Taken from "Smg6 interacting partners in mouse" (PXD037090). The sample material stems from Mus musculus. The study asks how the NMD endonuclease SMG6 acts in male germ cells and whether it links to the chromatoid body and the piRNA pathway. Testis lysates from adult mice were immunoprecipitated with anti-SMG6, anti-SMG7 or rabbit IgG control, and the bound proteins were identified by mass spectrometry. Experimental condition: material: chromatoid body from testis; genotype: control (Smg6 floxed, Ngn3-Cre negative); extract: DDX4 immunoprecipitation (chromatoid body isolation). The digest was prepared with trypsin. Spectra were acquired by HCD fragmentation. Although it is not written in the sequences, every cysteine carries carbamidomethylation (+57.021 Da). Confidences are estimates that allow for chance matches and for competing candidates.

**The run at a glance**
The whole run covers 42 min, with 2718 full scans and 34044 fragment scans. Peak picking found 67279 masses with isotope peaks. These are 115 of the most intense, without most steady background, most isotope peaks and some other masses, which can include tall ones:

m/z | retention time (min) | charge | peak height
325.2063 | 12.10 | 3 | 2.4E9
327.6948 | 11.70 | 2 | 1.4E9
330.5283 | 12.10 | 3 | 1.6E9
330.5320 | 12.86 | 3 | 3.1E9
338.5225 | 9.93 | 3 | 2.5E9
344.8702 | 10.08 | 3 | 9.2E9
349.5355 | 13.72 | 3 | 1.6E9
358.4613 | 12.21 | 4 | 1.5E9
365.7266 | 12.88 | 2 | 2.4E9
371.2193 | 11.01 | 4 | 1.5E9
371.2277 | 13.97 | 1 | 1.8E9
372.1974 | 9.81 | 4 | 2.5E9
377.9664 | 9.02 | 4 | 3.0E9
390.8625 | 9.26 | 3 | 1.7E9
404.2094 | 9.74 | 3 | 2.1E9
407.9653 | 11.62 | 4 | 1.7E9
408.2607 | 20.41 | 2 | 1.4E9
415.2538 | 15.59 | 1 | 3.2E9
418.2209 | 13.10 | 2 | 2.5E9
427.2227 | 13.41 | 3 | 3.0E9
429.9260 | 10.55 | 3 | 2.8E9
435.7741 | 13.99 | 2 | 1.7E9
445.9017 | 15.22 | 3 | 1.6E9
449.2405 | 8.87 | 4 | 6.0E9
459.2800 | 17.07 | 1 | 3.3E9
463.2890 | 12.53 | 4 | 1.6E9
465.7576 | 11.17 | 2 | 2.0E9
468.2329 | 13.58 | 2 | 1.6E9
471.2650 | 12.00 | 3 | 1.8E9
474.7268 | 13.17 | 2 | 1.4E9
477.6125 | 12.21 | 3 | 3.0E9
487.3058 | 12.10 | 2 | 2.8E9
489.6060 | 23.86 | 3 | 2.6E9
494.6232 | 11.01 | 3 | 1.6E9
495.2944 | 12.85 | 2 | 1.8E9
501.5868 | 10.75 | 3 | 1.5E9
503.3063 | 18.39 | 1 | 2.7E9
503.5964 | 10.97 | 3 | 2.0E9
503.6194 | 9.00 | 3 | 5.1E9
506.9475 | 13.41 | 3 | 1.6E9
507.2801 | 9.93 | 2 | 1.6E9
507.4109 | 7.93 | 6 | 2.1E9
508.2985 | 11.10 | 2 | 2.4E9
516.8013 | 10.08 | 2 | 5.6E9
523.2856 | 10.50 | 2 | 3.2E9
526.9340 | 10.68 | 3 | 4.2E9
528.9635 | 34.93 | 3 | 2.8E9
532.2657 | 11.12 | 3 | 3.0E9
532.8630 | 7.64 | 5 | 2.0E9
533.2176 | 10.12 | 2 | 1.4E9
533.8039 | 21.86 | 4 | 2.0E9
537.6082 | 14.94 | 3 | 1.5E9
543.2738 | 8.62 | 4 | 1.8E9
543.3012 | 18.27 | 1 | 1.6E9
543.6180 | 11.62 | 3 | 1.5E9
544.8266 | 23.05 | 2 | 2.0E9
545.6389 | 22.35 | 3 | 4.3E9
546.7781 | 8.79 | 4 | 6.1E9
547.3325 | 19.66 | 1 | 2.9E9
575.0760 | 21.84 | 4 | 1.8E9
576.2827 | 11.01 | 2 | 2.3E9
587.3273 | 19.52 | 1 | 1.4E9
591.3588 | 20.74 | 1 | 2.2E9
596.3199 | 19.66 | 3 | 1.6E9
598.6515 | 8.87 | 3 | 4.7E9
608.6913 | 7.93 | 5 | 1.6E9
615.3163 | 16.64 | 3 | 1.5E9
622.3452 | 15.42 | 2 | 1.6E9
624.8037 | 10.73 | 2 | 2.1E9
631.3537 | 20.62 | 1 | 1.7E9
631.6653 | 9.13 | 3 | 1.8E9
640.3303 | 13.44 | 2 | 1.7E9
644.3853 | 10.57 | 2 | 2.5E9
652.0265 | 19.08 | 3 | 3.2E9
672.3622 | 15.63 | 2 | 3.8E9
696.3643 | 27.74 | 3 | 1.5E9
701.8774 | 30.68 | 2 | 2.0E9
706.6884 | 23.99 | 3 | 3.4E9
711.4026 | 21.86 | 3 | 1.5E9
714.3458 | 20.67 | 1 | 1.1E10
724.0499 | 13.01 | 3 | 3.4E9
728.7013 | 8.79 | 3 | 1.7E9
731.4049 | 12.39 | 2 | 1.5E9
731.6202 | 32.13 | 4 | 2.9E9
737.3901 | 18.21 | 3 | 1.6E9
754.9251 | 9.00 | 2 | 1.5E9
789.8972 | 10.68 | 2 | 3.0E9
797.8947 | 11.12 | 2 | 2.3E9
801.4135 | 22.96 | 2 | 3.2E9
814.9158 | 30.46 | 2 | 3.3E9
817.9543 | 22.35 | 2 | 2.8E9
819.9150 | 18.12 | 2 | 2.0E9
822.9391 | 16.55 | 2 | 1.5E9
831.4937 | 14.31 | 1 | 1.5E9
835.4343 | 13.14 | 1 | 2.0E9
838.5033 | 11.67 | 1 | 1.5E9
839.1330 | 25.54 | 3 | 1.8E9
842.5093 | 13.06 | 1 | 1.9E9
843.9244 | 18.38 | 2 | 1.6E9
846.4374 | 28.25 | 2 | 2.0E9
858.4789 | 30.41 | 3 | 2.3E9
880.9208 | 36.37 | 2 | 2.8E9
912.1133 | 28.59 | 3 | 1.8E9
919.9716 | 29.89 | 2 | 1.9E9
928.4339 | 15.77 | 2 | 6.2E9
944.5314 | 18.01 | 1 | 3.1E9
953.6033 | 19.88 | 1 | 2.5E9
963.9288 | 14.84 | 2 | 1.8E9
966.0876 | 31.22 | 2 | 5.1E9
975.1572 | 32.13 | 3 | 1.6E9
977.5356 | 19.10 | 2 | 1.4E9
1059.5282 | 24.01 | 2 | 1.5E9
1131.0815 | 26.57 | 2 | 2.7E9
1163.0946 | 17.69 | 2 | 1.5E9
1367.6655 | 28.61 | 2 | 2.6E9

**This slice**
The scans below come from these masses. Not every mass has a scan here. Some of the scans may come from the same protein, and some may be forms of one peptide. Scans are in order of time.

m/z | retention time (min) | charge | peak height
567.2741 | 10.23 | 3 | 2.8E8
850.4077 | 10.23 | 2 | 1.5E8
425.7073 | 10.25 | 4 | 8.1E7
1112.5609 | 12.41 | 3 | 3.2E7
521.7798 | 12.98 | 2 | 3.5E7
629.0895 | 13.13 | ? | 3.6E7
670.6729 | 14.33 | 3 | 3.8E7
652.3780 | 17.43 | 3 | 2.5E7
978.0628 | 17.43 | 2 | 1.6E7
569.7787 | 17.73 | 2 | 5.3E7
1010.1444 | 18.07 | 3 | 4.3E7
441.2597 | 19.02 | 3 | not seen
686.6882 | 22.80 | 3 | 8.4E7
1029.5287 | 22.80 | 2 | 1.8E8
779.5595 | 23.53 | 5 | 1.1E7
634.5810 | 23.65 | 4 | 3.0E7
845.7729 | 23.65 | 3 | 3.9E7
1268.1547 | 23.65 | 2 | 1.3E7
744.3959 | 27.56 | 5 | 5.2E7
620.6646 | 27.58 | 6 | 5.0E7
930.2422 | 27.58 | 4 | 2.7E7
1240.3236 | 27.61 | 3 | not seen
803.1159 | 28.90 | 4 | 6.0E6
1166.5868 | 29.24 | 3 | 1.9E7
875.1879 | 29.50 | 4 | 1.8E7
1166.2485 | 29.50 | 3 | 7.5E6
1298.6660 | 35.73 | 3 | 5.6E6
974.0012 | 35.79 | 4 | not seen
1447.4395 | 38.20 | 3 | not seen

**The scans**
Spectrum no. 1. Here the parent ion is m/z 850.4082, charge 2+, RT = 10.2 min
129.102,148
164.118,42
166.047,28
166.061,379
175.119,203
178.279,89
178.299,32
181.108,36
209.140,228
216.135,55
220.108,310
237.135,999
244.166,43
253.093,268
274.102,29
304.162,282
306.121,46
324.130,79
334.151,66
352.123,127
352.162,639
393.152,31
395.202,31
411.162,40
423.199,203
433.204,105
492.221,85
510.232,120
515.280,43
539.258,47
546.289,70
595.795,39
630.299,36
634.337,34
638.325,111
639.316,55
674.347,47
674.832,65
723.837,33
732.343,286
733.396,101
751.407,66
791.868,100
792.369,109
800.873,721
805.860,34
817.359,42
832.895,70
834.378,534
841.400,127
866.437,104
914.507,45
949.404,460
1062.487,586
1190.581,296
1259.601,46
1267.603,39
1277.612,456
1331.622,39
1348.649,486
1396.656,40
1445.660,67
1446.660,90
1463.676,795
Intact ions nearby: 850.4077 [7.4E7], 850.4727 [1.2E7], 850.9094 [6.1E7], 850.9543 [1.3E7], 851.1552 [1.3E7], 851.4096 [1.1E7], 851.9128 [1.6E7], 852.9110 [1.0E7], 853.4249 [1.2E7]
Assignments: y1 +R at 175.12, y2 +E at 304.16, y3 +E at 433.20, y4 +L at 546.29, y5 +Q at 674.35, y6 +C at 834.38, y7 +D at 949.40, y8 +L at 1062.49, y9 +K at 1190.58, y9^2 at 595.80, y10 +S at 1277.61, y10^2 at 639.32, y11 +A at 1348.65, y11^2 at 674.83, y12 +D at 1463.68, y12^2 at 732.34, y13^2 +H at 800.87, b2 +VH at 237.14, b3 +D at 352.16, b4 +A at 423.20, b5 +S at 510.23, b6 +K at 638.33, b7 +L at 751.41, b8 +D at 866.44, b11 +CQL at 1267.60, b12 +E at 1396.66, y6-17 at 817.36, y10-18 at 1259.60, y11-17 at 1331.62, y12-18 at 1445.66, y12-17 at 1446.66, y12-17^2 at 723.84, y13-18^2 at 791.87, b3-18 at 334.15, b5-18 at 492.22, b7-18 at 733.40, a2 at 209.14, a4 at 395.20, parent-18^2 at 841.40, int SK at 216.14, int HD at 253.09, int DAS at 274.10, int HDA at 324.13, int HDAS at 411.16, y13-18^2 13C at 792.37
Match: VHDASKLDCQLEER
Reliability: 99%
Alternatives: none

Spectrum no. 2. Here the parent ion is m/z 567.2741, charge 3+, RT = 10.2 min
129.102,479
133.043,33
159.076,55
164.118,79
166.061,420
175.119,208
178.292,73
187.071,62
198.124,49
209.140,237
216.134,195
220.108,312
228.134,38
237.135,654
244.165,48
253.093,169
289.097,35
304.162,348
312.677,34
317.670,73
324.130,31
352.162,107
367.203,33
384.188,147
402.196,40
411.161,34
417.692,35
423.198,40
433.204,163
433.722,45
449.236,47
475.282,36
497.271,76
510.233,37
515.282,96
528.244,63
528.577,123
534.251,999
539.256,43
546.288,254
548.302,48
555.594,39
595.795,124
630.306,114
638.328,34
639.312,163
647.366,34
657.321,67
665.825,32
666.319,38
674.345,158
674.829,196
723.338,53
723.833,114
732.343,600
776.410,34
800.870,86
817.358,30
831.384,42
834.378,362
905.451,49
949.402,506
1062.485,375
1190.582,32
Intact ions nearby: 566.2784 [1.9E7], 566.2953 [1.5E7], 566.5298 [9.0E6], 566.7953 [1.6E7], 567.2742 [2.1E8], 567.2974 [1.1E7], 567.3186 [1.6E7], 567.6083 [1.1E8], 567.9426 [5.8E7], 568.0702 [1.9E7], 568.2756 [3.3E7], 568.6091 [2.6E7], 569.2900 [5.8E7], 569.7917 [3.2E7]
The same neutral mass as scan 1, in a different charge state and at about the same time. The peaks in common include scan 1's y7, y8, y9, y9^2, y10^2, y11^2, y12^2 and y13^2.
Assignments: y1 +R at 175.12, y2 +E at 304.16, y3 +E at 433.20, y4 +L at 546.29, y5 +Q at 674.35, y6 +C at 834.38, y6^2 at 417.69, y7 +D at 949.40, y8 +L at 1062.49, y9 +K at 1190.58, y9^2 at 595.80, y10^2 +S at 639.31, y11^2 +A at 674.83, y12^2 +D at 732.34, y13^2 +H at 800.87, y13^3 at 534.25, b2 +VH at 237.14, b3 +D at 352.16, b4 +A at 423.20, b5 +S at 510.23, b6 +K at 638.33, b8^2 +LD at 433.72, y5-17 at 657.32, y6-17 at 817.36, y10-18^2 at 630.31, y11-18^2 at 665.83, y11-17^2 at 666.32, y12-18^2 at 723.34, y12-17^2 at 723.83, b7-18^2 at 367.20, a2 at 209.14, int AS at 159.08, int DA at 187.07, int SK-18 at 198.12, int SK at 216.13, int HD at 253.09, int CQ at 289.10, int HDA at 324.13, int DASK at 402.20, int HDAS at 411.16, immonium C(cam) at 133.04
Match: VHDASKLDCQLEER
Reliability: 99%
Alternatives: none

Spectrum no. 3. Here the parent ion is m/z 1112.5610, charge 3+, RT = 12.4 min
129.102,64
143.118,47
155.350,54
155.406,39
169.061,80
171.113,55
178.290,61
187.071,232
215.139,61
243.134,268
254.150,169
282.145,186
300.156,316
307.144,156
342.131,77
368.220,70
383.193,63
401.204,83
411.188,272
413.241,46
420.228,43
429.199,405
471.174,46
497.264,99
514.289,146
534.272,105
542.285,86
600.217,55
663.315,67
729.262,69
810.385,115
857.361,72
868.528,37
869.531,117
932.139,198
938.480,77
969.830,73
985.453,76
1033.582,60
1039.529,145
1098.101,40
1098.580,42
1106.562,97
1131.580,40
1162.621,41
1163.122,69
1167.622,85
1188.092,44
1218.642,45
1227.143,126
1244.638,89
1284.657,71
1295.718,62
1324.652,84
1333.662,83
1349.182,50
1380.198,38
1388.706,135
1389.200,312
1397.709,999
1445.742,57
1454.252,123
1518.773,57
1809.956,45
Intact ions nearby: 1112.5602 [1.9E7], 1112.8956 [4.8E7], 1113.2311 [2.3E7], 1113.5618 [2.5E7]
Assignments: y25^2 at 1397.71, y26^2 +I at 1454.25, y27^2 +E at 1518.77, b2 +N(deam)A at 187.07, b3 +L at 300.16, b4 +E at 429.20, b5 +I at 542.29, b22^2 at 1167.62, y1-18 at 129.10, y8-17 at 985.45, y25-18^2 at 1388.71, y25-17^2 at 1389.20, y26-17^2 at 1445.74, b2-18 at 169.06, b3-18 at 282.15, b4-18 at 411.19, b12-18 at 1295.72, a4 at 401.20, a5 at 514.29, parent-18^3 at 1106.56, int LE-28 at 215.14, int LE at 243.13
Match: N(deam)ALEIVMKSIVNLDSPMVSPPPDYPGEFFK
Reliability: 60%
Alternatives: none

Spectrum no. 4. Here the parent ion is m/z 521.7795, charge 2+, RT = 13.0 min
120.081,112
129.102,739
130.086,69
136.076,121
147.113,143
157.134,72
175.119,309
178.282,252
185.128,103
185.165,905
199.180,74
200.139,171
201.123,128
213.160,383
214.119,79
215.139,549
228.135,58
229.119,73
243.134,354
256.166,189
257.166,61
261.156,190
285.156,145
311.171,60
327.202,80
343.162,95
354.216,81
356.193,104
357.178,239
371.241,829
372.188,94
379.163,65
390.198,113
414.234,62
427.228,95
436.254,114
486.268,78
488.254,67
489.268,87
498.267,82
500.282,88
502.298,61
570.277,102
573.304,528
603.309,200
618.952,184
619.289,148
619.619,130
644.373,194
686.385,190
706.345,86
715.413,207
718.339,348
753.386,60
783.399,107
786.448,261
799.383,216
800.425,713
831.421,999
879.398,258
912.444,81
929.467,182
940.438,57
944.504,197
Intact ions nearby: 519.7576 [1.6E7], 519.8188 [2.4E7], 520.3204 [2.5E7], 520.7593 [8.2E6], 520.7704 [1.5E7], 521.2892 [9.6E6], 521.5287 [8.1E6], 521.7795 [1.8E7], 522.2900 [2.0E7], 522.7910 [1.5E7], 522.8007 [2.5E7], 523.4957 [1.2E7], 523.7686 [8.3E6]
Assignments: y1 +R at 175.12, y3 +PV at 371.24, y4 +D at 486.27, y5 +S at 573.30, y6 +I at 686.39, y7 +N at 800.43, y8 +E at 929.47, b2 +LE at 243.13, b3 +N at 357.18, y3-17 at 354.22, y7-17 at 783.40, y8-17 at 912.44, a2 at 215.14
Match: LENISDPVR
Reliability: 99%
Alternatives: none
Probable second peptide in the scan: VLLDNVENK/2 at m/z 522.29, with y1 at 147.11, b2 at 213.16, y2 at 261.16, y3 at 390.20, y4 at 489.27, y5 at 603.31, y6 at 718.34, y7 at 831.42, y8 at 944.50

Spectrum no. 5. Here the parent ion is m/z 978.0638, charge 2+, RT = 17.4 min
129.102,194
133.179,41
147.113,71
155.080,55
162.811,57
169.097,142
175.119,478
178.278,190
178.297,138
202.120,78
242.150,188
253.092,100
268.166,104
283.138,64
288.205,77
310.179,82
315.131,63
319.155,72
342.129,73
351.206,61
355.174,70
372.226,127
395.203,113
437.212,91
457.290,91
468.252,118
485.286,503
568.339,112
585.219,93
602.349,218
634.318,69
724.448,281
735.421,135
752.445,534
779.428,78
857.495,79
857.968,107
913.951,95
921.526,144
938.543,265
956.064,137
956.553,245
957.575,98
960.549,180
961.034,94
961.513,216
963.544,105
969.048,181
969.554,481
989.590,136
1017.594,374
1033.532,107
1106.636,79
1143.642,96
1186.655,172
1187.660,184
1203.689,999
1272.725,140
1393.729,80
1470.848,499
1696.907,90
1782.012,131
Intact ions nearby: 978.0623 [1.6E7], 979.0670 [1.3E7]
Assignments: y1 +R at 175.12, y2 +L at 288.21, y9 at 938.54, y11 +PA at 1106.64, y12 +P at 1203.69, y12^2 at 602.35, y15 +PAV at 1470.85, y17^2 +SR at 857.50, y18^2 +Q at 921.53, b2 +LQ at 242.15, b4 +SR at 485.29, b7 +PAV at 752.45, b10 +PPA at 1017.59, y3-17 at 372.23, y12-17 at 1186.66, b7-17 at 735.42, a4 at 457.29, a7 at 724.45, a10 at 989.59, parent-17^2 at 969.55, int PA at 169.10, int PAV at 268.17, y12-17 13C at 1187.66
Match: LQSRPAVPPAPGPGQLTLR
Reliability: 90%
Alternatives: none

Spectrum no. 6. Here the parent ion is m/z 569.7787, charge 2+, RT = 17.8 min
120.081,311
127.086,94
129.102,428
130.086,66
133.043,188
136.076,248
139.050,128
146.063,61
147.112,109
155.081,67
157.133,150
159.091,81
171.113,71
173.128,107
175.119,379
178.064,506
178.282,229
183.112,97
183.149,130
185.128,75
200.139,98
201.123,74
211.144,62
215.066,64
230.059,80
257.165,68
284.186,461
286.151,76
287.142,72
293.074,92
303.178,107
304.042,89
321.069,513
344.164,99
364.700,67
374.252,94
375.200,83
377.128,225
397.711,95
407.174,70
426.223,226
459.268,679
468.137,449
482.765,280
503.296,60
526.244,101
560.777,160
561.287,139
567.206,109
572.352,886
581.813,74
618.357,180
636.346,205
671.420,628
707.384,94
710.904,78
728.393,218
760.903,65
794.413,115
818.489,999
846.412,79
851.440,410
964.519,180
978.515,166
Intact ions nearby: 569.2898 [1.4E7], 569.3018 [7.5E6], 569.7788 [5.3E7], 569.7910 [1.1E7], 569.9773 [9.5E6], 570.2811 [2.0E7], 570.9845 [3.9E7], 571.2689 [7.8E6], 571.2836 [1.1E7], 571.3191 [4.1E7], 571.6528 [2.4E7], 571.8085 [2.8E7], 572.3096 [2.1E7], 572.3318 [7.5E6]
Assignments: y1 +R at 175.12, y2 +Q at 303.18, y4 +GV at 459.27, y5 +L at 572.35, y6 +V at 671.42, y7 +F at 818.49, y8 +C at 978.52, b2 +CC at 321.07, b3 +F at 468.14, b4 +V at 567.21, y2-17 at 286.15, a1 at 133.04, a2 at 293.07, parent-18^2 at 560.78, int LG at 171.11, int CFV at 407.17, immonium F at 120.08
Match: CCFVLGVQR
Reliability: 99%
Alternatives: none

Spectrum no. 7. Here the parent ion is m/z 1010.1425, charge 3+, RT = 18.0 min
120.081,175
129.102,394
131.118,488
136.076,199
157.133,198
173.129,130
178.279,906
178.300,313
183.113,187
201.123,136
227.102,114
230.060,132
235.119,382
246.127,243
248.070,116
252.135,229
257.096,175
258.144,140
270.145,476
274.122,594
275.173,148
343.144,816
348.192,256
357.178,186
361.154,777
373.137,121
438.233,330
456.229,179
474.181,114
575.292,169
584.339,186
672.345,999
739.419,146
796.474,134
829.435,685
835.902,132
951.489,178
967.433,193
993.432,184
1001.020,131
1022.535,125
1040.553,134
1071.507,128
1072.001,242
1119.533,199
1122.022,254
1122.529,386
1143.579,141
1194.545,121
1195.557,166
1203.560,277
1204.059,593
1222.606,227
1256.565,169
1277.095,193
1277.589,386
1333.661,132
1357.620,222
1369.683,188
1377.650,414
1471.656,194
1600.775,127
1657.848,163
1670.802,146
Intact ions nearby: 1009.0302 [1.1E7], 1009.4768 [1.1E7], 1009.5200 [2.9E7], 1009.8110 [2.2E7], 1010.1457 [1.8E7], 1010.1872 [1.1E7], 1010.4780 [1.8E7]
Assignments: none
Match: unidentified
Several fragments fit a peptide of similar m/z: LCSLFYTNEEVAKNTHCSSLPHYQK/3 at m/z 1009.48, with b2 at 274.12, y2 at 275.17, b3 at 361.15, y3 at 438.23, y4 at 575.29, y5 at 672.35, y14 at 1670.80

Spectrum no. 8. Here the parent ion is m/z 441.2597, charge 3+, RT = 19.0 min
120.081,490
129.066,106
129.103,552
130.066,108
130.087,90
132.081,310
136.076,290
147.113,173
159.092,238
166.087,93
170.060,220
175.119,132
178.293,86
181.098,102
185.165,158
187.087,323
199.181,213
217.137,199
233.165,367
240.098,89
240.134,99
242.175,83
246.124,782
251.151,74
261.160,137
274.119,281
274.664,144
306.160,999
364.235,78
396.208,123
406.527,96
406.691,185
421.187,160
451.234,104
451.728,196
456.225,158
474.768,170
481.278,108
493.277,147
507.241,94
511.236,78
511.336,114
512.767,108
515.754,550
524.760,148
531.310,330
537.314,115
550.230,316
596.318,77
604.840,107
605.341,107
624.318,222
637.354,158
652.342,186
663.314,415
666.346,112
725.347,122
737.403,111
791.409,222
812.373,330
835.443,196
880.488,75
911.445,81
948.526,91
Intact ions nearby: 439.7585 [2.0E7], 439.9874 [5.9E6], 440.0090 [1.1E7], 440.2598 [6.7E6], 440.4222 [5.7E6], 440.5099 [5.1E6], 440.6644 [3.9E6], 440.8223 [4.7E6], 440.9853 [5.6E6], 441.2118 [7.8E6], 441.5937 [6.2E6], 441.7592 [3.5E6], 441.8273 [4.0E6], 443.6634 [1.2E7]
Assignments: y1 +K at 147.11, y7 at 835.44, y8 +I at 948.53, y8^2 at 474.77, y9^2 +L at 531.31, y10^2 +F at 604.84, b2 +LF at 261.16, y1-18 at 129.10, y1-17 at 130.09, a2 at 233.17, immonium F at 120.08, immonium Y at 136.08, y10^2 13C at 605.34
Match: LFLIYRPNTGK
Reliability: 99%
Alternatives: none

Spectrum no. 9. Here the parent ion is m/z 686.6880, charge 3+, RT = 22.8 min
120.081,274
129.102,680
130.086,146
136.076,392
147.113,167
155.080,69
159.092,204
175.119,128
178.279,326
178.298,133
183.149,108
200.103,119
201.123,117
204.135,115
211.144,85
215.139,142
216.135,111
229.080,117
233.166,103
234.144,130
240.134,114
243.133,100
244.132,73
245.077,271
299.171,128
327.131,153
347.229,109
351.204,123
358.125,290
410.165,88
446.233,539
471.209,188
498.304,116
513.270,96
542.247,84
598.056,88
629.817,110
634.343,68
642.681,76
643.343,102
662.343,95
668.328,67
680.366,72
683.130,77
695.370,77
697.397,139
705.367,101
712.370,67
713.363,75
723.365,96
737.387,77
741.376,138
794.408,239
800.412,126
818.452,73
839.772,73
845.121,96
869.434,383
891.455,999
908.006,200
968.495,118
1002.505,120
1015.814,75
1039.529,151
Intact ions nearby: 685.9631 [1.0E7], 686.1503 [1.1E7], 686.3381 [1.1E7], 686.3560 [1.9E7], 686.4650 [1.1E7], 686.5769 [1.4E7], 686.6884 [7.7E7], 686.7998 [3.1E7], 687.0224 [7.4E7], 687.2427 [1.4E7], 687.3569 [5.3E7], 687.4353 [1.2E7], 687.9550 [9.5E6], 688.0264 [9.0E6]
Assignments: y1 +K at 147.11, y2 +G at 204.14, y3 +F at 351.20, y6 +DTI at 680.37, y7 +G at 737.39, y8 +G at 794.41, y9 +P at 891.46, y9^2 at 446.23, b2 +(ac)-AD at 229.08, b3 +E at 358.13, b4 +I at 471.21, b5 +A at 542.25, b7 +KA at 741.38, b8 +Q at 869.43, b9 +V at 968.50, b10 +A at 1039.53, y1-18 at 129.10, y1-17 at 130.09, y6-18 at 662.34, y10-17 at 1002.51, b7-18 at 723.37, int PG at 155.08, int AQ at 200.10, int TI at 215.14, int EI at 243.13, int DE at 245.08, int AQV at 299.17, int PGGD at 327.13, immonium F at 120.08
Match: (ac)-ADEIAKAQVAQPGGDTIFGK
Reliability: 99%
Alternatives: none

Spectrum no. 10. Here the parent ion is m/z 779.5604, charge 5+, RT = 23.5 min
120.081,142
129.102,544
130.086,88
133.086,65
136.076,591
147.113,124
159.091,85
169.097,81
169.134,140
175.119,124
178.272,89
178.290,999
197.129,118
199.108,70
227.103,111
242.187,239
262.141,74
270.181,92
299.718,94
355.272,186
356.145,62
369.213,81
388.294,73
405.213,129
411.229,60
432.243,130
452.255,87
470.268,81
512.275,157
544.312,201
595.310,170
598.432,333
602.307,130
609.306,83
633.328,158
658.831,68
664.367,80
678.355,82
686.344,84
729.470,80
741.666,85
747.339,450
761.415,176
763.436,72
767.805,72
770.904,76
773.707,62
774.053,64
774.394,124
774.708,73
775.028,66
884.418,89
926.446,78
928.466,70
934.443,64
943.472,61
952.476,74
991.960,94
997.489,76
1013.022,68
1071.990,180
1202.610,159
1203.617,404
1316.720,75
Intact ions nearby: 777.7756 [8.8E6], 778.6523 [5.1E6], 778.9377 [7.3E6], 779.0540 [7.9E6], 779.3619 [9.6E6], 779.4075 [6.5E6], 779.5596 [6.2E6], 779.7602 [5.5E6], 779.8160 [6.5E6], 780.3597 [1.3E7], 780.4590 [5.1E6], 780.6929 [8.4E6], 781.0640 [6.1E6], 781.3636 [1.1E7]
Assignments: y1 +K at 147.11, y3 +KL at 388.29, y5 +PI at 598.43, y5^2 at 299.72, y6 +M at 729.47, b2 +VP at 197.13, y1-18 at 129.10, y1-17 at 130.09, y2-18 at 242.19, y17-17^2 at 997.49, b7-18 at 763.44, a2 at 169.13, immonium Y at 136.08
Match: VPVVKEEDEPEEEDEEEMGHAETYAEYMPIKLK selected as M+1
Reliability: 60%
Alternatives: none

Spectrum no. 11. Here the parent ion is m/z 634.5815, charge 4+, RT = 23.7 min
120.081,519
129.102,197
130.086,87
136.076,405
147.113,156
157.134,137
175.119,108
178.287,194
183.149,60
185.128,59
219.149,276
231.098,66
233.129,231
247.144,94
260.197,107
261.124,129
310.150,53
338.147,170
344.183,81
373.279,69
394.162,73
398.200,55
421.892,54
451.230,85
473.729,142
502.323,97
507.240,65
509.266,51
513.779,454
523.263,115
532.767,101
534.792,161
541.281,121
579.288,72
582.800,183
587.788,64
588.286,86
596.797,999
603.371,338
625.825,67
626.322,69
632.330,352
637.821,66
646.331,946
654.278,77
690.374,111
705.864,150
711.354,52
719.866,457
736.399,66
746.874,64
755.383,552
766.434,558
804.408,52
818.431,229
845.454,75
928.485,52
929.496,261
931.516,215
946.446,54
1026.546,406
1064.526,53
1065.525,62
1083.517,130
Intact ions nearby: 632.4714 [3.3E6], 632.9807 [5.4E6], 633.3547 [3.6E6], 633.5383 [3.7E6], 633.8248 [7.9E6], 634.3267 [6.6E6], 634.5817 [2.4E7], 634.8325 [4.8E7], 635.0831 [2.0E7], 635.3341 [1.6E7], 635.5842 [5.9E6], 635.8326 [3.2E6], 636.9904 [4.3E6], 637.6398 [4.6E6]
Assignments: y1 +K at 147.11, y2 +L at 260.20, y3 +I at 373.28, y4 +E at 502.32, y5 +T at 603.37, y6 +Y at 766.43, y7 +Y at 929.50, y8 +P at 1026.55, y8^2 at 513.78, y12^2 at 736.40, b2 +FV at 247.14, b9 at 1064.53, b9^2 at 532.77, b10^2 +Q at 596.80, b10^3 at 398.20, b11^2 +V at 646.33, b12^2 +F at 719.87, b13^2 +A at 755.38, y1-18 at 129.10, y1-17 at 130.09, b7-18 at 804.41, b10-18^2 at 587.79, b10-17^2 at 588.29, b11-17^2 at 637.82, b12-17^2 at 711.35, b13-17^2 at 746.87, a2 at 219.15, int TE at 231.10, int PY-28 at 233.13, int PY at 261.12, int TEI at 344.18, int YTE at 394.16, int PYYTE at 654.28, immonium F at 120.08, immonium Y at 136.08, b9 13C at 1065.53
Match: FVSLTHHNQQVFAPYYTEILK
Reliability: 99%
Alternatives: none

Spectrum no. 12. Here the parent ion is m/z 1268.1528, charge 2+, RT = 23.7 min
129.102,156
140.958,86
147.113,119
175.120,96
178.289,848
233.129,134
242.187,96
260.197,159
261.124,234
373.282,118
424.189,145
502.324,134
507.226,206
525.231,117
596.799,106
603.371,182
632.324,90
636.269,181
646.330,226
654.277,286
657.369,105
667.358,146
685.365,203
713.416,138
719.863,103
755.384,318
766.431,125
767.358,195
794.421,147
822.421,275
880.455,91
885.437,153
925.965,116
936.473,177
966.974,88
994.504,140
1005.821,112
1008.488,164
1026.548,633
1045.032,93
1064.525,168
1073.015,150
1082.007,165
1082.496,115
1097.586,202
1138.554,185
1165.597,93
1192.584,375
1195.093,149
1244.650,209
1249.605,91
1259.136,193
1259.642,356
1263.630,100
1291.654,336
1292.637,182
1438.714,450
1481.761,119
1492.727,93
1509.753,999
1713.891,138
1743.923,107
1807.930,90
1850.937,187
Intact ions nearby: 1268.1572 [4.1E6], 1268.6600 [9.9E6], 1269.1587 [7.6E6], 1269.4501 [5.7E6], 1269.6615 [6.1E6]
Same neutral mass as scan 11, at another charge and at about the same time. Recurring here: scan 11's b13^2, y1, y2, y3, y4, y5, y6 and y8.
Assignments: y1 +K at 147.11, y2 +L at 260.20, y3 +I at 373.28, y4 +E at 502.32, y5 +T at 603.37, y6 +Y at 766.43, y8 +PY at 1026.55, y9 +A at 1097.59, y10 +F at 1244.65, y14 at 1713.89, y15 +H at 1850.94, y15^2 at 925.97, y16^2 +H at 994.50, y17^2 +T at 1045.03, b6 at 685.37, b7 +H at 822.42, b8 +N at 936.47, b9 +Q at 1064.53, b10 +Q at 1192.58, b10^2 at 596.80, b11 +V at 1291.65, b11^2 at 646.33, b12 +F at 1438.71, b12^2 at 719.86, b13 +A at 1509.75, b13^2 at 755.38, b15^2 +PY at 885.44, b16^2 +Y at 966.97, b18^2 +TE at 1082.01, b19^2 +I at 1138.55, b20^2 +L at 1195.09, y1-18 at 129.10, y2-18 at 242.19, b6-18 at 667.36, b13-17 at 1492.73, b17-18^2 at 1008.49, b18-18^2 at 1073.02, a6 at 657.37, a13 at 1481.76, parent-18^2 at 1259.14, parent-17^2 at 1259.64, int PY-28 at 233.13, int PY at 261.12, int PYY at 424.19, int PYYT at 525.23, int PYYTE at 654.28, int PYYTEI at 767.36
Match: FVSLTHHNQQVFAPYYTEILK
Reliability: 99%
Alternatives: none

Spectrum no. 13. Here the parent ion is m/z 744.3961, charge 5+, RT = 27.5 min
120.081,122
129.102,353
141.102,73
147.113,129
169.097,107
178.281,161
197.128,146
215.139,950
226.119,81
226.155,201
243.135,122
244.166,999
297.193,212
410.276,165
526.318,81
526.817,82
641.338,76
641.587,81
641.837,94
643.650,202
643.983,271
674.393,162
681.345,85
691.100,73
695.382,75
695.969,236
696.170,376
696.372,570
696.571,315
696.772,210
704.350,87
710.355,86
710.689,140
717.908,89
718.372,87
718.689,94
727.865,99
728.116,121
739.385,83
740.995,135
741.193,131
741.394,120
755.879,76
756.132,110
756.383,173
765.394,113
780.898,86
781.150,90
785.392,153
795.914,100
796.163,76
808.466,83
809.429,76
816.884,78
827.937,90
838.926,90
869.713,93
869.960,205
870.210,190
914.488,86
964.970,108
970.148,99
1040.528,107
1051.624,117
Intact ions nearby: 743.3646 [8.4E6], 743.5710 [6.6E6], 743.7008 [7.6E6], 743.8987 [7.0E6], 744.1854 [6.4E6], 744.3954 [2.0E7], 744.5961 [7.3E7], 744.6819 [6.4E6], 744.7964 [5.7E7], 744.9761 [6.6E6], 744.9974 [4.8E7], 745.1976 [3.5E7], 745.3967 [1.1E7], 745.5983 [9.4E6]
Assignments: y1 +K at 147.11, y2 +P at 244.17, y9 at 1051.62, y9^2 at 526.32, y12^2 +PQA at 674.39, y13^2 +S at 717.91, y30^5 at 695.97, b2 +EI at 243.14, y1-18 at 129.10, y2-18 at 226.16, b13-18^2 at 785.39, a2 at 215.14, parent-17^5 at 741.00, int PAK at 297.19, int IPAK at 410.28, int PTHFLV at 695.38, immonium F at 120.08, y9^2 13C at 526.82, y30^5 13C at 696.17, y30^5 13C2 at 696.37, y30^5 13C3 at 696.57, parent-17^5 13C at 741.19, parent-17^5 13C2 at 741.39
Match: EIPAKIIFEDDRCLAFHDISPQAPTHFLVIPK
Reliability: 60%
Alternatives: none

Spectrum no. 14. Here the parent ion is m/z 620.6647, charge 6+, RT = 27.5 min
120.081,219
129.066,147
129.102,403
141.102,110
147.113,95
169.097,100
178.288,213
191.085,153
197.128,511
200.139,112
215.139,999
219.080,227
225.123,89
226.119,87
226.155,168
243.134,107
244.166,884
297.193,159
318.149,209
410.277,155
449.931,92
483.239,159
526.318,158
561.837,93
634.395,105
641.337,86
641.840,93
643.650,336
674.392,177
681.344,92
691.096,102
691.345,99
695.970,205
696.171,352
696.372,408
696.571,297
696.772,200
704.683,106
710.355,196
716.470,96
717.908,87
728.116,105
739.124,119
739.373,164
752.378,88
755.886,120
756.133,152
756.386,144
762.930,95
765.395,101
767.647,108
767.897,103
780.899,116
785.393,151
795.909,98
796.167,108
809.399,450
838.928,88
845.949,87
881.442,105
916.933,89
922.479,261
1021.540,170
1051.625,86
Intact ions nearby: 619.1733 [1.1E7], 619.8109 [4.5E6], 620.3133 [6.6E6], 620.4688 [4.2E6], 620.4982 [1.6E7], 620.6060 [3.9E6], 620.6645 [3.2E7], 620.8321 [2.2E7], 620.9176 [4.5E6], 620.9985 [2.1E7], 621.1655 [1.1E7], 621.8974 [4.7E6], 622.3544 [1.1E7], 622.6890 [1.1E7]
Assignments: y1 +K at 147.11, y2 +P at 244.17, y6 at 716.47, y9 +PTH at 1051.63, y9^2 at 526.32, y10^2 +A at 561.84, y12^2 +PQ at 674.39, y12^3 at 449.93, y13^2 +S at 717.91, b2 +EI at 243.13, y1-18 at 129.10, y2-18 at 226.16, b2-18 at 225.12, b6-18 at 634.40, b13-18^2 at 785.39, a2 at 215.14, int PAK at 297.19, int IPAK at 410.28, immonium F at 120.08
Match: EIPAKIIFEDDRCLAFHDISPQAPTHFLVIPK selected as M+1
Reliability: 90%
Alternatives: none

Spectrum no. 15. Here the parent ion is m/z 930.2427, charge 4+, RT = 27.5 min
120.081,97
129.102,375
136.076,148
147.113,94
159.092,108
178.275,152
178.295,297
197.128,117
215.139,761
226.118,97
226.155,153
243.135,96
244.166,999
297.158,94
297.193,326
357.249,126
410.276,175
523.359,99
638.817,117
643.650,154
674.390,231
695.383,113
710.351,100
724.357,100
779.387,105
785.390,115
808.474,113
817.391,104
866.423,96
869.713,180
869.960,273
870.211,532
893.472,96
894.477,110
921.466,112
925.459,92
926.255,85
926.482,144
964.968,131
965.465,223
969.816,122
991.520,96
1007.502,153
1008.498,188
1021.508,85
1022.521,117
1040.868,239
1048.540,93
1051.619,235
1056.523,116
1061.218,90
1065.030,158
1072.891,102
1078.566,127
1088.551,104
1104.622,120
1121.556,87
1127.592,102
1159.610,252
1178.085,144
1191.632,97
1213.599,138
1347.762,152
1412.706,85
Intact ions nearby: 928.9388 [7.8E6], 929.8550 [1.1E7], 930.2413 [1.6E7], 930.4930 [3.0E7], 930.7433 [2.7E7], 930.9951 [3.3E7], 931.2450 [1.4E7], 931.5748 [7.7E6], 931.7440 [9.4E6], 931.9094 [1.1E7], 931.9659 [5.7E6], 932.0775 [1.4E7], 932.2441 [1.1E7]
Assignments: y1 +K at 147.11, y2 +P at 244.17, y3 +I at 357.25, y9 at 1051.62, y12 +PQA at 1347.76, y12^2 at 674.39, y30^4 at 869.71, b2 +EI at 243.14, b18^3 at 724.36, y1-18 at 129.10, y2-18 at 226.16, b13-18^2 at 785.39, a2 at 215.14, int PAK at 297.19, int IPAK at 410.28, int PAKII at 523.36, int PTHFLV at 695.38, immonium F at 120.08, y30^4 13C at 869.96, y30^4 13C2 at 870.21
Match: EIPAKIIFEDDRCLAFHDISPQAPTHFLVIPK
Reliability: 60%
Alternatives: none

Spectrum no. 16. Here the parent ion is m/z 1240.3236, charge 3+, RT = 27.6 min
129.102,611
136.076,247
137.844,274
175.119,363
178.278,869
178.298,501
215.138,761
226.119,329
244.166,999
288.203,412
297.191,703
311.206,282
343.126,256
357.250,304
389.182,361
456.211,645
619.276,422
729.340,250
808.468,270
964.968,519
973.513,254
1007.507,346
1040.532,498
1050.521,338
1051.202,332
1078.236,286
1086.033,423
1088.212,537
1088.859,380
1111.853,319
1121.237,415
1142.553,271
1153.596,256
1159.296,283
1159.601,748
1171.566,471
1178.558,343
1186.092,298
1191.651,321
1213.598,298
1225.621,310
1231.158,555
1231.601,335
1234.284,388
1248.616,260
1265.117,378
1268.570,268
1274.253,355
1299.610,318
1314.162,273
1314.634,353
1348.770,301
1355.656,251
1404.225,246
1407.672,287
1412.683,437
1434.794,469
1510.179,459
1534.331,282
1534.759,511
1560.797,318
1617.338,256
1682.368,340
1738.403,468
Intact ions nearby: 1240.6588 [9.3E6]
Assignments: y2 +PK at 244.17, y3 +I at 357.25, y13 at 1434.79, y30^2 at 1738.40, b18^2 at 1086.03, b20^2 +IS at 1186.09, y1-18 at 129.10, b21-18^2 at 1225.62, a2 at 215.14
Match: EIPAKIIFEDDRCLAFHDISPQAPTHFLVIPK selected as M+1
Reliability: 60%
Alternatives: none

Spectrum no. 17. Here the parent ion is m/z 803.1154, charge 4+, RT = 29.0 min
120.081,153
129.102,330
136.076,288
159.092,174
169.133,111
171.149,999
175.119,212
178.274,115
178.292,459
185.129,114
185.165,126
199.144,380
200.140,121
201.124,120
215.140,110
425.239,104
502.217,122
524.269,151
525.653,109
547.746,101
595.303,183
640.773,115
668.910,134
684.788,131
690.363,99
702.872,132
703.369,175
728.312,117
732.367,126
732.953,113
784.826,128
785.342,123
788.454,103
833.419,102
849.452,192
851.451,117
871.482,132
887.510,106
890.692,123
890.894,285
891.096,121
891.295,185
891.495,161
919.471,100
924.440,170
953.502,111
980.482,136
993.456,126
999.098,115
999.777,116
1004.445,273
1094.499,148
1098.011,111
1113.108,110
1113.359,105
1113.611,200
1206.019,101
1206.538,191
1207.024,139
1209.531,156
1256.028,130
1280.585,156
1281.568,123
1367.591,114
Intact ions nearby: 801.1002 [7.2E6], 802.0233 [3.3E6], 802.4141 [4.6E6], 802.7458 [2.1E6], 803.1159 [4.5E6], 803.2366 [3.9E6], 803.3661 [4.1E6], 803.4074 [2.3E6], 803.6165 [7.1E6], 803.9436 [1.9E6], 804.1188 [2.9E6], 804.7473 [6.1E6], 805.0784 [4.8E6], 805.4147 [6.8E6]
Assignments: y1 +R at 175.12, y3 +YW at 524.27, y4 +A at 595.30, y5 +H at 732.37, y6 +T at 833.42, y7 +C at 993.46, y8 +T at 1094.50, y8^2 at 547.75, y9 +D at 1209.53, y10^2 +A at 640.77, y11 +S at 1367.59, y13^2 +NS at 784.83, y19^2 at 1206.02, y25^3 at 1004.45, b2 +VV at 199.14, a2 at 171.15, immonium Y at 136.08, immonium W at 159.09
Match: VVSDDALVHWLDQYNSSADTCTHAYWR
Reliability: 90%
Alternatives: none

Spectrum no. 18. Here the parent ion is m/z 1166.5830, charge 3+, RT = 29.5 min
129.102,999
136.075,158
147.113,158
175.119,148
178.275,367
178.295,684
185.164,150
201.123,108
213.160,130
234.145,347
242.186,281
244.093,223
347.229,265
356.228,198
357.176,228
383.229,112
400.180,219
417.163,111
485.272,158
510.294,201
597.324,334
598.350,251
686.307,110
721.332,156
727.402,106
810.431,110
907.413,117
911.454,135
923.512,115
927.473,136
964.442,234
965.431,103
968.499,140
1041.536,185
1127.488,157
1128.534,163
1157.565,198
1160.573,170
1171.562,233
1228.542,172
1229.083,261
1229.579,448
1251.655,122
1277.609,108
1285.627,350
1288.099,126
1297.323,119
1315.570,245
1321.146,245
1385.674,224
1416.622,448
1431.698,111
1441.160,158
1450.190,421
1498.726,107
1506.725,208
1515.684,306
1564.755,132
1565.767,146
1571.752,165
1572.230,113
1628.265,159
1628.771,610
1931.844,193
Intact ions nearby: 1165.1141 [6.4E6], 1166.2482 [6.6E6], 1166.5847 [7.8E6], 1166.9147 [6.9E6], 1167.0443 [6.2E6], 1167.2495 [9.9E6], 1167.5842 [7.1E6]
Assignments: y1 +K at 147.11, y2 +S at 234.15, y3 +L at 347.23, y4 +Y at 510.29, y5 +S at 597.32, y7 +NV at 810.43, y8 +L at 923.51, y11 +RGD at 1251.66, y14 +QAD at 1565.77, y16^2 +QQ at 911.45, y18^2 +FL at 1041.54, y20^2 +ME at 1171.56, y21^2 +D at 1229.08, y22^2 +L at 1285.63, y23^2 +A at 1321.15, y24^2 +E at 1385.67, y25^2 +E at 1450.19, y26^2 +I at 1506.73, y28^2 +NE at 1628.27, b2 +LK at 242.19, b3 +N at 356.23, b4 +E at 485.27, b5 +I at 598.35, b6 +E at 727.40, b8 +EA at 927.47, y1-18 at 129.10, y25-18^2 at 1441.16, parent-17^3 at 1160.57, int LS at 201.12, int NE at 244.09, int NEI at 357.18, int GDLN at 400.18, immonium Y at 136.08, y21^2 13C at 1229.58, y28^2 13C at 1628.77
Match: LKNEIEEALDMEFLQQQADRGDLNVSYLSK selected as M+1
Reliability: 99%
Alternatives: none

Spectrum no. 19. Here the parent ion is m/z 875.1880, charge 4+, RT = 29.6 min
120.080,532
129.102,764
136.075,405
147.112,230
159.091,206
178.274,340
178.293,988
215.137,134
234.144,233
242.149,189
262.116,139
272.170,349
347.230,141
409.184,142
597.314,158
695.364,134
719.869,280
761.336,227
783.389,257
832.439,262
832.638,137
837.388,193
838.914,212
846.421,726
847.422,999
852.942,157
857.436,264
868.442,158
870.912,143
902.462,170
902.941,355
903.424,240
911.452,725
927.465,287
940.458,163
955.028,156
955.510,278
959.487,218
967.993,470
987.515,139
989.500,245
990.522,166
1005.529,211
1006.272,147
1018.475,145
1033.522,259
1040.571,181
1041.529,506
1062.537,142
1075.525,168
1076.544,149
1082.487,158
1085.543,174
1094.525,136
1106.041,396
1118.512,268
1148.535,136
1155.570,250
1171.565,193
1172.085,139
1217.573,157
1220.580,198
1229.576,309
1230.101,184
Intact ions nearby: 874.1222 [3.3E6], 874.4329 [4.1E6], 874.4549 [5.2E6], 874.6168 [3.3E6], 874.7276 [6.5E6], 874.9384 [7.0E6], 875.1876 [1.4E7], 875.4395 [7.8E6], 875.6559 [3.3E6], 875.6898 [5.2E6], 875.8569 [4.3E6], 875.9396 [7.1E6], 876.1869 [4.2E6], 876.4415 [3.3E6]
Assignments: y1 +K at 147.11, y2 +S at 234.14, y3 +L at 347.23, y5 +SY at 597.31, y14^2 at 783.39, y15^2 +Q at 847.42, y16^2 +Q at 911.45, y17^2 +L at 967.99, y18^2 +F at 1041.53, y19^2 +E at 1106.04, y20^2 +M at 1171.57, y22^3 +LD at 857.44, b8 at 927.47, b9 +L at 1040.57, b10 +D at 1155.57, b15^2 at 902.46, b21^2 at 1230.10, y1-18 at 129.10, y15-17^2 at 838.91, y16-17^2 at 902.94, y17-17^2 at 959.49, y21-17^2 at 1220.58, int LQ at 242.15, immonium F at 120.08, immonium Y at 136.08
Match: LKNEIEEALDMEFLQQQADRGDLNVSYLSK selected as M+1
Reliability: 90%
Alternatives: none

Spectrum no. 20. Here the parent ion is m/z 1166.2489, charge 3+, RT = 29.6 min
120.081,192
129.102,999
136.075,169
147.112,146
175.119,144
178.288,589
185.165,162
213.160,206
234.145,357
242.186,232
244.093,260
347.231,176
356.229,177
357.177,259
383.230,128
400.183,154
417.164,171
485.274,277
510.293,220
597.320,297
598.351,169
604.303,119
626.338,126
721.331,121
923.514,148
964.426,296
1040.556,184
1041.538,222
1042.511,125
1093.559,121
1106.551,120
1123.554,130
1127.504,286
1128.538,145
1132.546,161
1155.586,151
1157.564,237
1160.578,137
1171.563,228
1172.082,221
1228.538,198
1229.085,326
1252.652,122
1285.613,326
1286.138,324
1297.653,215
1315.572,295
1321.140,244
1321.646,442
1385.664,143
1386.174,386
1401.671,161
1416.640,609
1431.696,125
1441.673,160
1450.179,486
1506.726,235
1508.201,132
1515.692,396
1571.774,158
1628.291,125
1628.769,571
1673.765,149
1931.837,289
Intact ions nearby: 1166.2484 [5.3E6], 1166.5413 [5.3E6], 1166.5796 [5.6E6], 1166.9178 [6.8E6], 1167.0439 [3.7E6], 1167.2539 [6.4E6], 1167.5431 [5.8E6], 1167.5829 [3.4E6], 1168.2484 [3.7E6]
Assignments: y1 +K at 147.11, y2 +S at 234.15, y3 +L at 347.23, y4 +Y at 510.29, y5 +S at 597.32, y8 +LNV at 923.51, y11^2 +RGD at 626.34, y18^2 at 1041.54, y20^2 +ME at 1171.56, y21^2 +D at 1229.09, y22^2 +L at 1285.61, y23^2 +A at 1321.14, y24^2 +E at 1385.66, y25^2 +E at 1450.18, y26^2 +I at 1506.73, y28^2 +NE at 1628.29, b2 +LK at 242.19, b3 +N at 356.23, b4 +E at 485.27, b5 +I at 598.35, b9 at 1040.56, b10 +D at 1155.59, b19^2 at 1123.55, y1-18 at 129.10, y25-17^2 at 1441.67, parent-17^3 at 1160.58, int NEI at 357.18, int GDLN at 400.18, immonium F at 120.08, immonium Y at 136.08, y23^2 13C at 1321.65, y24^2 13C at 1386.17
Match: LKNEIEEALDMEFLQQQADRGDLNVSYLSK
Reliability: 99%
Alternatives: none

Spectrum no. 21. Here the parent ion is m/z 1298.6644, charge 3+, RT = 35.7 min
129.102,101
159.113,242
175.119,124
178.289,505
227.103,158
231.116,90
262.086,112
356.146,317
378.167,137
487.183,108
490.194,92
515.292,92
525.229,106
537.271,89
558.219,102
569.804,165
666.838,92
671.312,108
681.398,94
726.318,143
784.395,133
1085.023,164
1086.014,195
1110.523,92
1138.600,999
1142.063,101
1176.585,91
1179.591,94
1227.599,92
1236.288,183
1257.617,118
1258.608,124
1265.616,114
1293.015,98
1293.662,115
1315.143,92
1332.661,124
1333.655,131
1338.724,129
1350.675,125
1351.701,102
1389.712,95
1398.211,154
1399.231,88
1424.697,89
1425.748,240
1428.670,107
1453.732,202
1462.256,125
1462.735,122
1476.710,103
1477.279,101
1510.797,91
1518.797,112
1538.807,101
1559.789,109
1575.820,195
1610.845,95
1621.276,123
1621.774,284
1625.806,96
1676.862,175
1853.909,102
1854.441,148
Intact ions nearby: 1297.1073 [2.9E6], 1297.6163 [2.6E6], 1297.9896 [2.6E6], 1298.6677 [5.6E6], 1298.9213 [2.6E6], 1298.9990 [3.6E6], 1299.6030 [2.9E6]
Assignments: y6 at 681.40, y10 at 1138.60, y10^2 at 569.80, y12 +SL at 1338.72, y13 +S at 1425.75, y14 +I at 1538.81, y25^2 at 1398.21, y26^2 +Q at 1462.26, y27^2 +L at 1518.80, y29^2 +AL at 1610.85, y33^2 at 1853.91, y33^3 at 1236.29, y1-18 at 129.10, y25-17^2 at 1389.71, y26-17^2 at 1453.73, b7-18 at 726.32, a2 at 159.11, int PEE at 356.15, int PEEM at 487.18, int PEEMA at 558.22
Match: SVPEEMALLQSLERLDLSNNDISSLPCSLGNLHLK selected as M+1
Reliability: 75%
Alternatives: SVPEEMALLQ(deam)SLERLDLSNNDISSLPCSLGNLHLK (prob. 10%)
Either deamidation, or the instrument picked a heavier isotope.

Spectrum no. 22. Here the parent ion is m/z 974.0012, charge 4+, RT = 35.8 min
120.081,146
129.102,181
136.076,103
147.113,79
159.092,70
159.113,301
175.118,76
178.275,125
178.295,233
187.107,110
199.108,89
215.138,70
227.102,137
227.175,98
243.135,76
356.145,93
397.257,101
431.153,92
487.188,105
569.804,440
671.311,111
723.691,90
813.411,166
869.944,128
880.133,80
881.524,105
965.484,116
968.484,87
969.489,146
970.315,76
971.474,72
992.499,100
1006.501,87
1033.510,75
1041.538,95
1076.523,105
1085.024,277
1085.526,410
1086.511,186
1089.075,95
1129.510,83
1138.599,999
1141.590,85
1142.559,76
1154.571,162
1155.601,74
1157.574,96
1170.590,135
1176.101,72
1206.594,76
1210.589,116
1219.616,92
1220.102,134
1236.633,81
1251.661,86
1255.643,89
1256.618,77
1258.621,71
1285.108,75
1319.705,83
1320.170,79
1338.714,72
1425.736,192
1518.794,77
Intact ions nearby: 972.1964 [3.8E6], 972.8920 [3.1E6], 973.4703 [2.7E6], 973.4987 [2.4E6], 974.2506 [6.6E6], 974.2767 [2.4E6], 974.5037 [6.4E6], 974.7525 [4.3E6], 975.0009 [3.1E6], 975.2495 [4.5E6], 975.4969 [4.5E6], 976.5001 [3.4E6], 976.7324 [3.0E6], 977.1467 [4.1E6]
Assignments: y1 +K at 147.11, y3 +HL at 397.26, y8 at 881.52, y9 +C at 1041.54, y10 +P at 1138.60, y10^2 at 569.80, y12 +SL at 1338.71, y13 +S at 1425.74, y21^2 at 1155.60, y27^2 at 1518.79, b2 +SV at 187.11, y1-18 at 129.10, a2 at 159.11, parent-18^4 at 969.49, int PEE at 356.15, int SNND at 431.15, int PEEM at 487.19
Match: SVPEEMALLQSLERLDLSNNDISSLPCSLGNLHLK
Reliability: 90%
Alternatives: none

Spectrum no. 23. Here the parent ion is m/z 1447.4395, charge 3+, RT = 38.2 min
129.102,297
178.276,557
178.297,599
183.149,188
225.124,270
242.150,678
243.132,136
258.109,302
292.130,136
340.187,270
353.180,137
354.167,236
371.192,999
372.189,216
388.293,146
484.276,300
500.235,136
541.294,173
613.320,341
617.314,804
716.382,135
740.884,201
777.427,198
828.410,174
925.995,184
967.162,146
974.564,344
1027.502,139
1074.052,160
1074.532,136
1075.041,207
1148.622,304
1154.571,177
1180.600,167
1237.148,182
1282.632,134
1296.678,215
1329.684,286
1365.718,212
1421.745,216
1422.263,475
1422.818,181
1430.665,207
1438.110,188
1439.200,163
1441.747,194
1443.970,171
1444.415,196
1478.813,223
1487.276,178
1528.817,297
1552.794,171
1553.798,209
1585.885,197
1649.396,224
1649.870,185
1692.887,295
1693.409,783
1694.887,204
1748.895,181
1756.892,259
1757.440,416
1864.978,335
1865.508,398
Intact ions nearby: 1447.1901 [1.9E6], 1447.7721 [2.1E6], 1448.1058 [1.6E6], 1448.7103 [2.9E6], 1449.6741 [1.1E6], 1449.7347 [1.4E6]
Assignments: y3 +KLK at 388.29, y8 at 974.56, y10 +SS at 1148.62, y20^2 at 1074.05, y25^2 at 1329.68, y27^2 +LA at 1421.75, y29^2 +TI at 1528.82, y31^2 +QL at 1649.40, y32^2 +S at 1692.89, b2 +LQ at 242.15, b3 +E at 371.19, b4 +L at 484.28, b5 +E at 613.32, b7 +SQ at 828.41, y1-18 at 129.10, y15-18 at 1649.87, b2-17 at 225.12, b3-18 at 353.18, b3-17 at 354.17, parent-17^3 at 1441.75, int QELE at 500.24
Match: LQELESQQSQLTILASVLLVASSFSDSGLFSSPQFVDKLK
Reliability: 90%
Alternatives: none

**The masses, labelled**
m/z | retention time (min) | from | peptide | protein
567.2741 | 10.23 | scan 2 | VHDASKLDCQLEER | Tcp11
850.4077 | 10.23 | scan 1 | VHDASKLDCQLEER | Tcp11
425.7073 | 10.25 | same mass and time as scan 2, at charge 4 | VHDASKLDCQLEER | Tcp11
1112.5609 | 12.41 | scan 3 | N(deam)ALEIVMKSIVNLDSPMVSPPPDYPGEFFK (uncertain) | Sbno1, if the peptide is right
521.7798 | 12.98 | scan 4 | LENISDPVR | Tcp11
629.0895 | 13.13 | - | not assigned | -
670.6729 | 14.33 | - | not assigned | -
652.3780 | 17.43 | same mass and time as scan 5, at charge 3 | LQSRPAVPPAPGPGQLTLR | Vat1
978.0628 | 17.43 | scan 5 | LQSRPAVPPAPGPGQLTLR | Vat1
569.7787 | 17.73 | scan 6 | CCFVLGVQR | Tcp11
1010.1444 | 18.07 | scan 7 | not assigned | -
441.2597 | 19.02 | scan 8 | LFLIYRPNTGK | Sbno1
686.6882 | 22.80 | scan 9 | (ac)-ADEIAKAQVAQPGGDTIFGK | Hint1
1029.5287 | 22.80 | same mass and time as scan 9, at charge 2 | (ac)-ADEIAKAQVAQPGGDTIFGK | Hint1
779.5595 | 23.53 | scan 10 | VPVVKEEDEPEEEDEEEMGHAETYAEYMPIKLK selected as M+1 (uncertain) | Sbno1, if the peptide is right
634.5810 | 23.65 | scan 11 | FVSLTHHNQQVFAPYYTEILK | Tcp11
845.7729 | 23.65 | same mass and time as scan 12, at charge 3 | FVSLTHHNQQVFAPYYTEILK | Tcp11
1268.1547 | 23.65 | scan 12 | FVSLTHHNQQVFAPYYTEILK | Tcp11
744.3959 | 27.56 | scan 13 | EIPAKIIFEDDRCLAFHDISPQAPTHFLVIPK (uncertain) | Hint1, if the peptide is right
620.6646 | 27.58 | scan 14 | EIPAKIIFEDDRCLAFHDISPQAPTHFLVIPK selected as M+1 | Hint1
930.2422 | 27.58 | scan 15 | EIPAKIIFEDDRCLAFHDISPQAPTHFLVIPK (uncertain) | Hint1, if the peptide is right
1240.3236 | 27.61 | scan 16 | EIPAKIIFEDDRCLAFHDISPQAPTHFLVIPK selected as M+1 (uncertain) | Hint1, if the peptide is right
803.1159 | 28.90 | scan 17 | VVSDDALVHWLDQYNSSADTCTHAYWR | Sbno1
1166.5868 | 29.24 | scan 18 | LKNEIEEALDMEFLQQQADRGDLNVSYLSK selected as M+1 | Tcp11
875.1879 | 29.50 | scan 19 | LKNEIEEALDMEFLQQQADRGDLNVSYLSK selected as M+1 | Tcp11
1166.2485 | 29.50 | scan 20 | LKNEIEEALDMEFLQQQADRGDLNVSYLSK | Tcp11
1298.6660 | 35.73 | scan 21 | SVPEEMALLQSLERLDLSNNDISSLPCSLGNLHLK selected as M+1 (uncertain) | Lrrc40
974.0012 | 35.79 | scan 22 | SVPEEMALLQSLERLDLSNNDISSLPCSLGNLHLK | Lrrc40
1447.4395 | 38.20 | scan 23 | LQELESQQSQLTILASVLLVASSFSDSGLFSSPQFVDKLK | Tcp11

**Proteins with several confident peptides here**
- Scans 1, 2, 4, 6, 11, 12, 18, 19, 20 and 23: 6 peptides of T-complex protein 11 (Tcp11, Q01755). These scans cover residues 124-137, 196-225, 246-254, 383-422, 499-507 and 530-550 of its 566 residues.
- Scans 8 and 17: 2 peptides of Protein strawberry notch homolog 1 (Sbno1, Q689Z5). These scans cover residues 1227-1237 and 1254-1280 of its 1390 residues. Scans 3 and 10 may belong here too.
- Scans 9 and 14: 2 peptides of Adenosine 5'-monophosphoramidase HINT1 (Hint1, P70349). These scans cover residues 2-21 and 26-57 of its 126 residues. Scans 13, 15 and 16 may belong here too.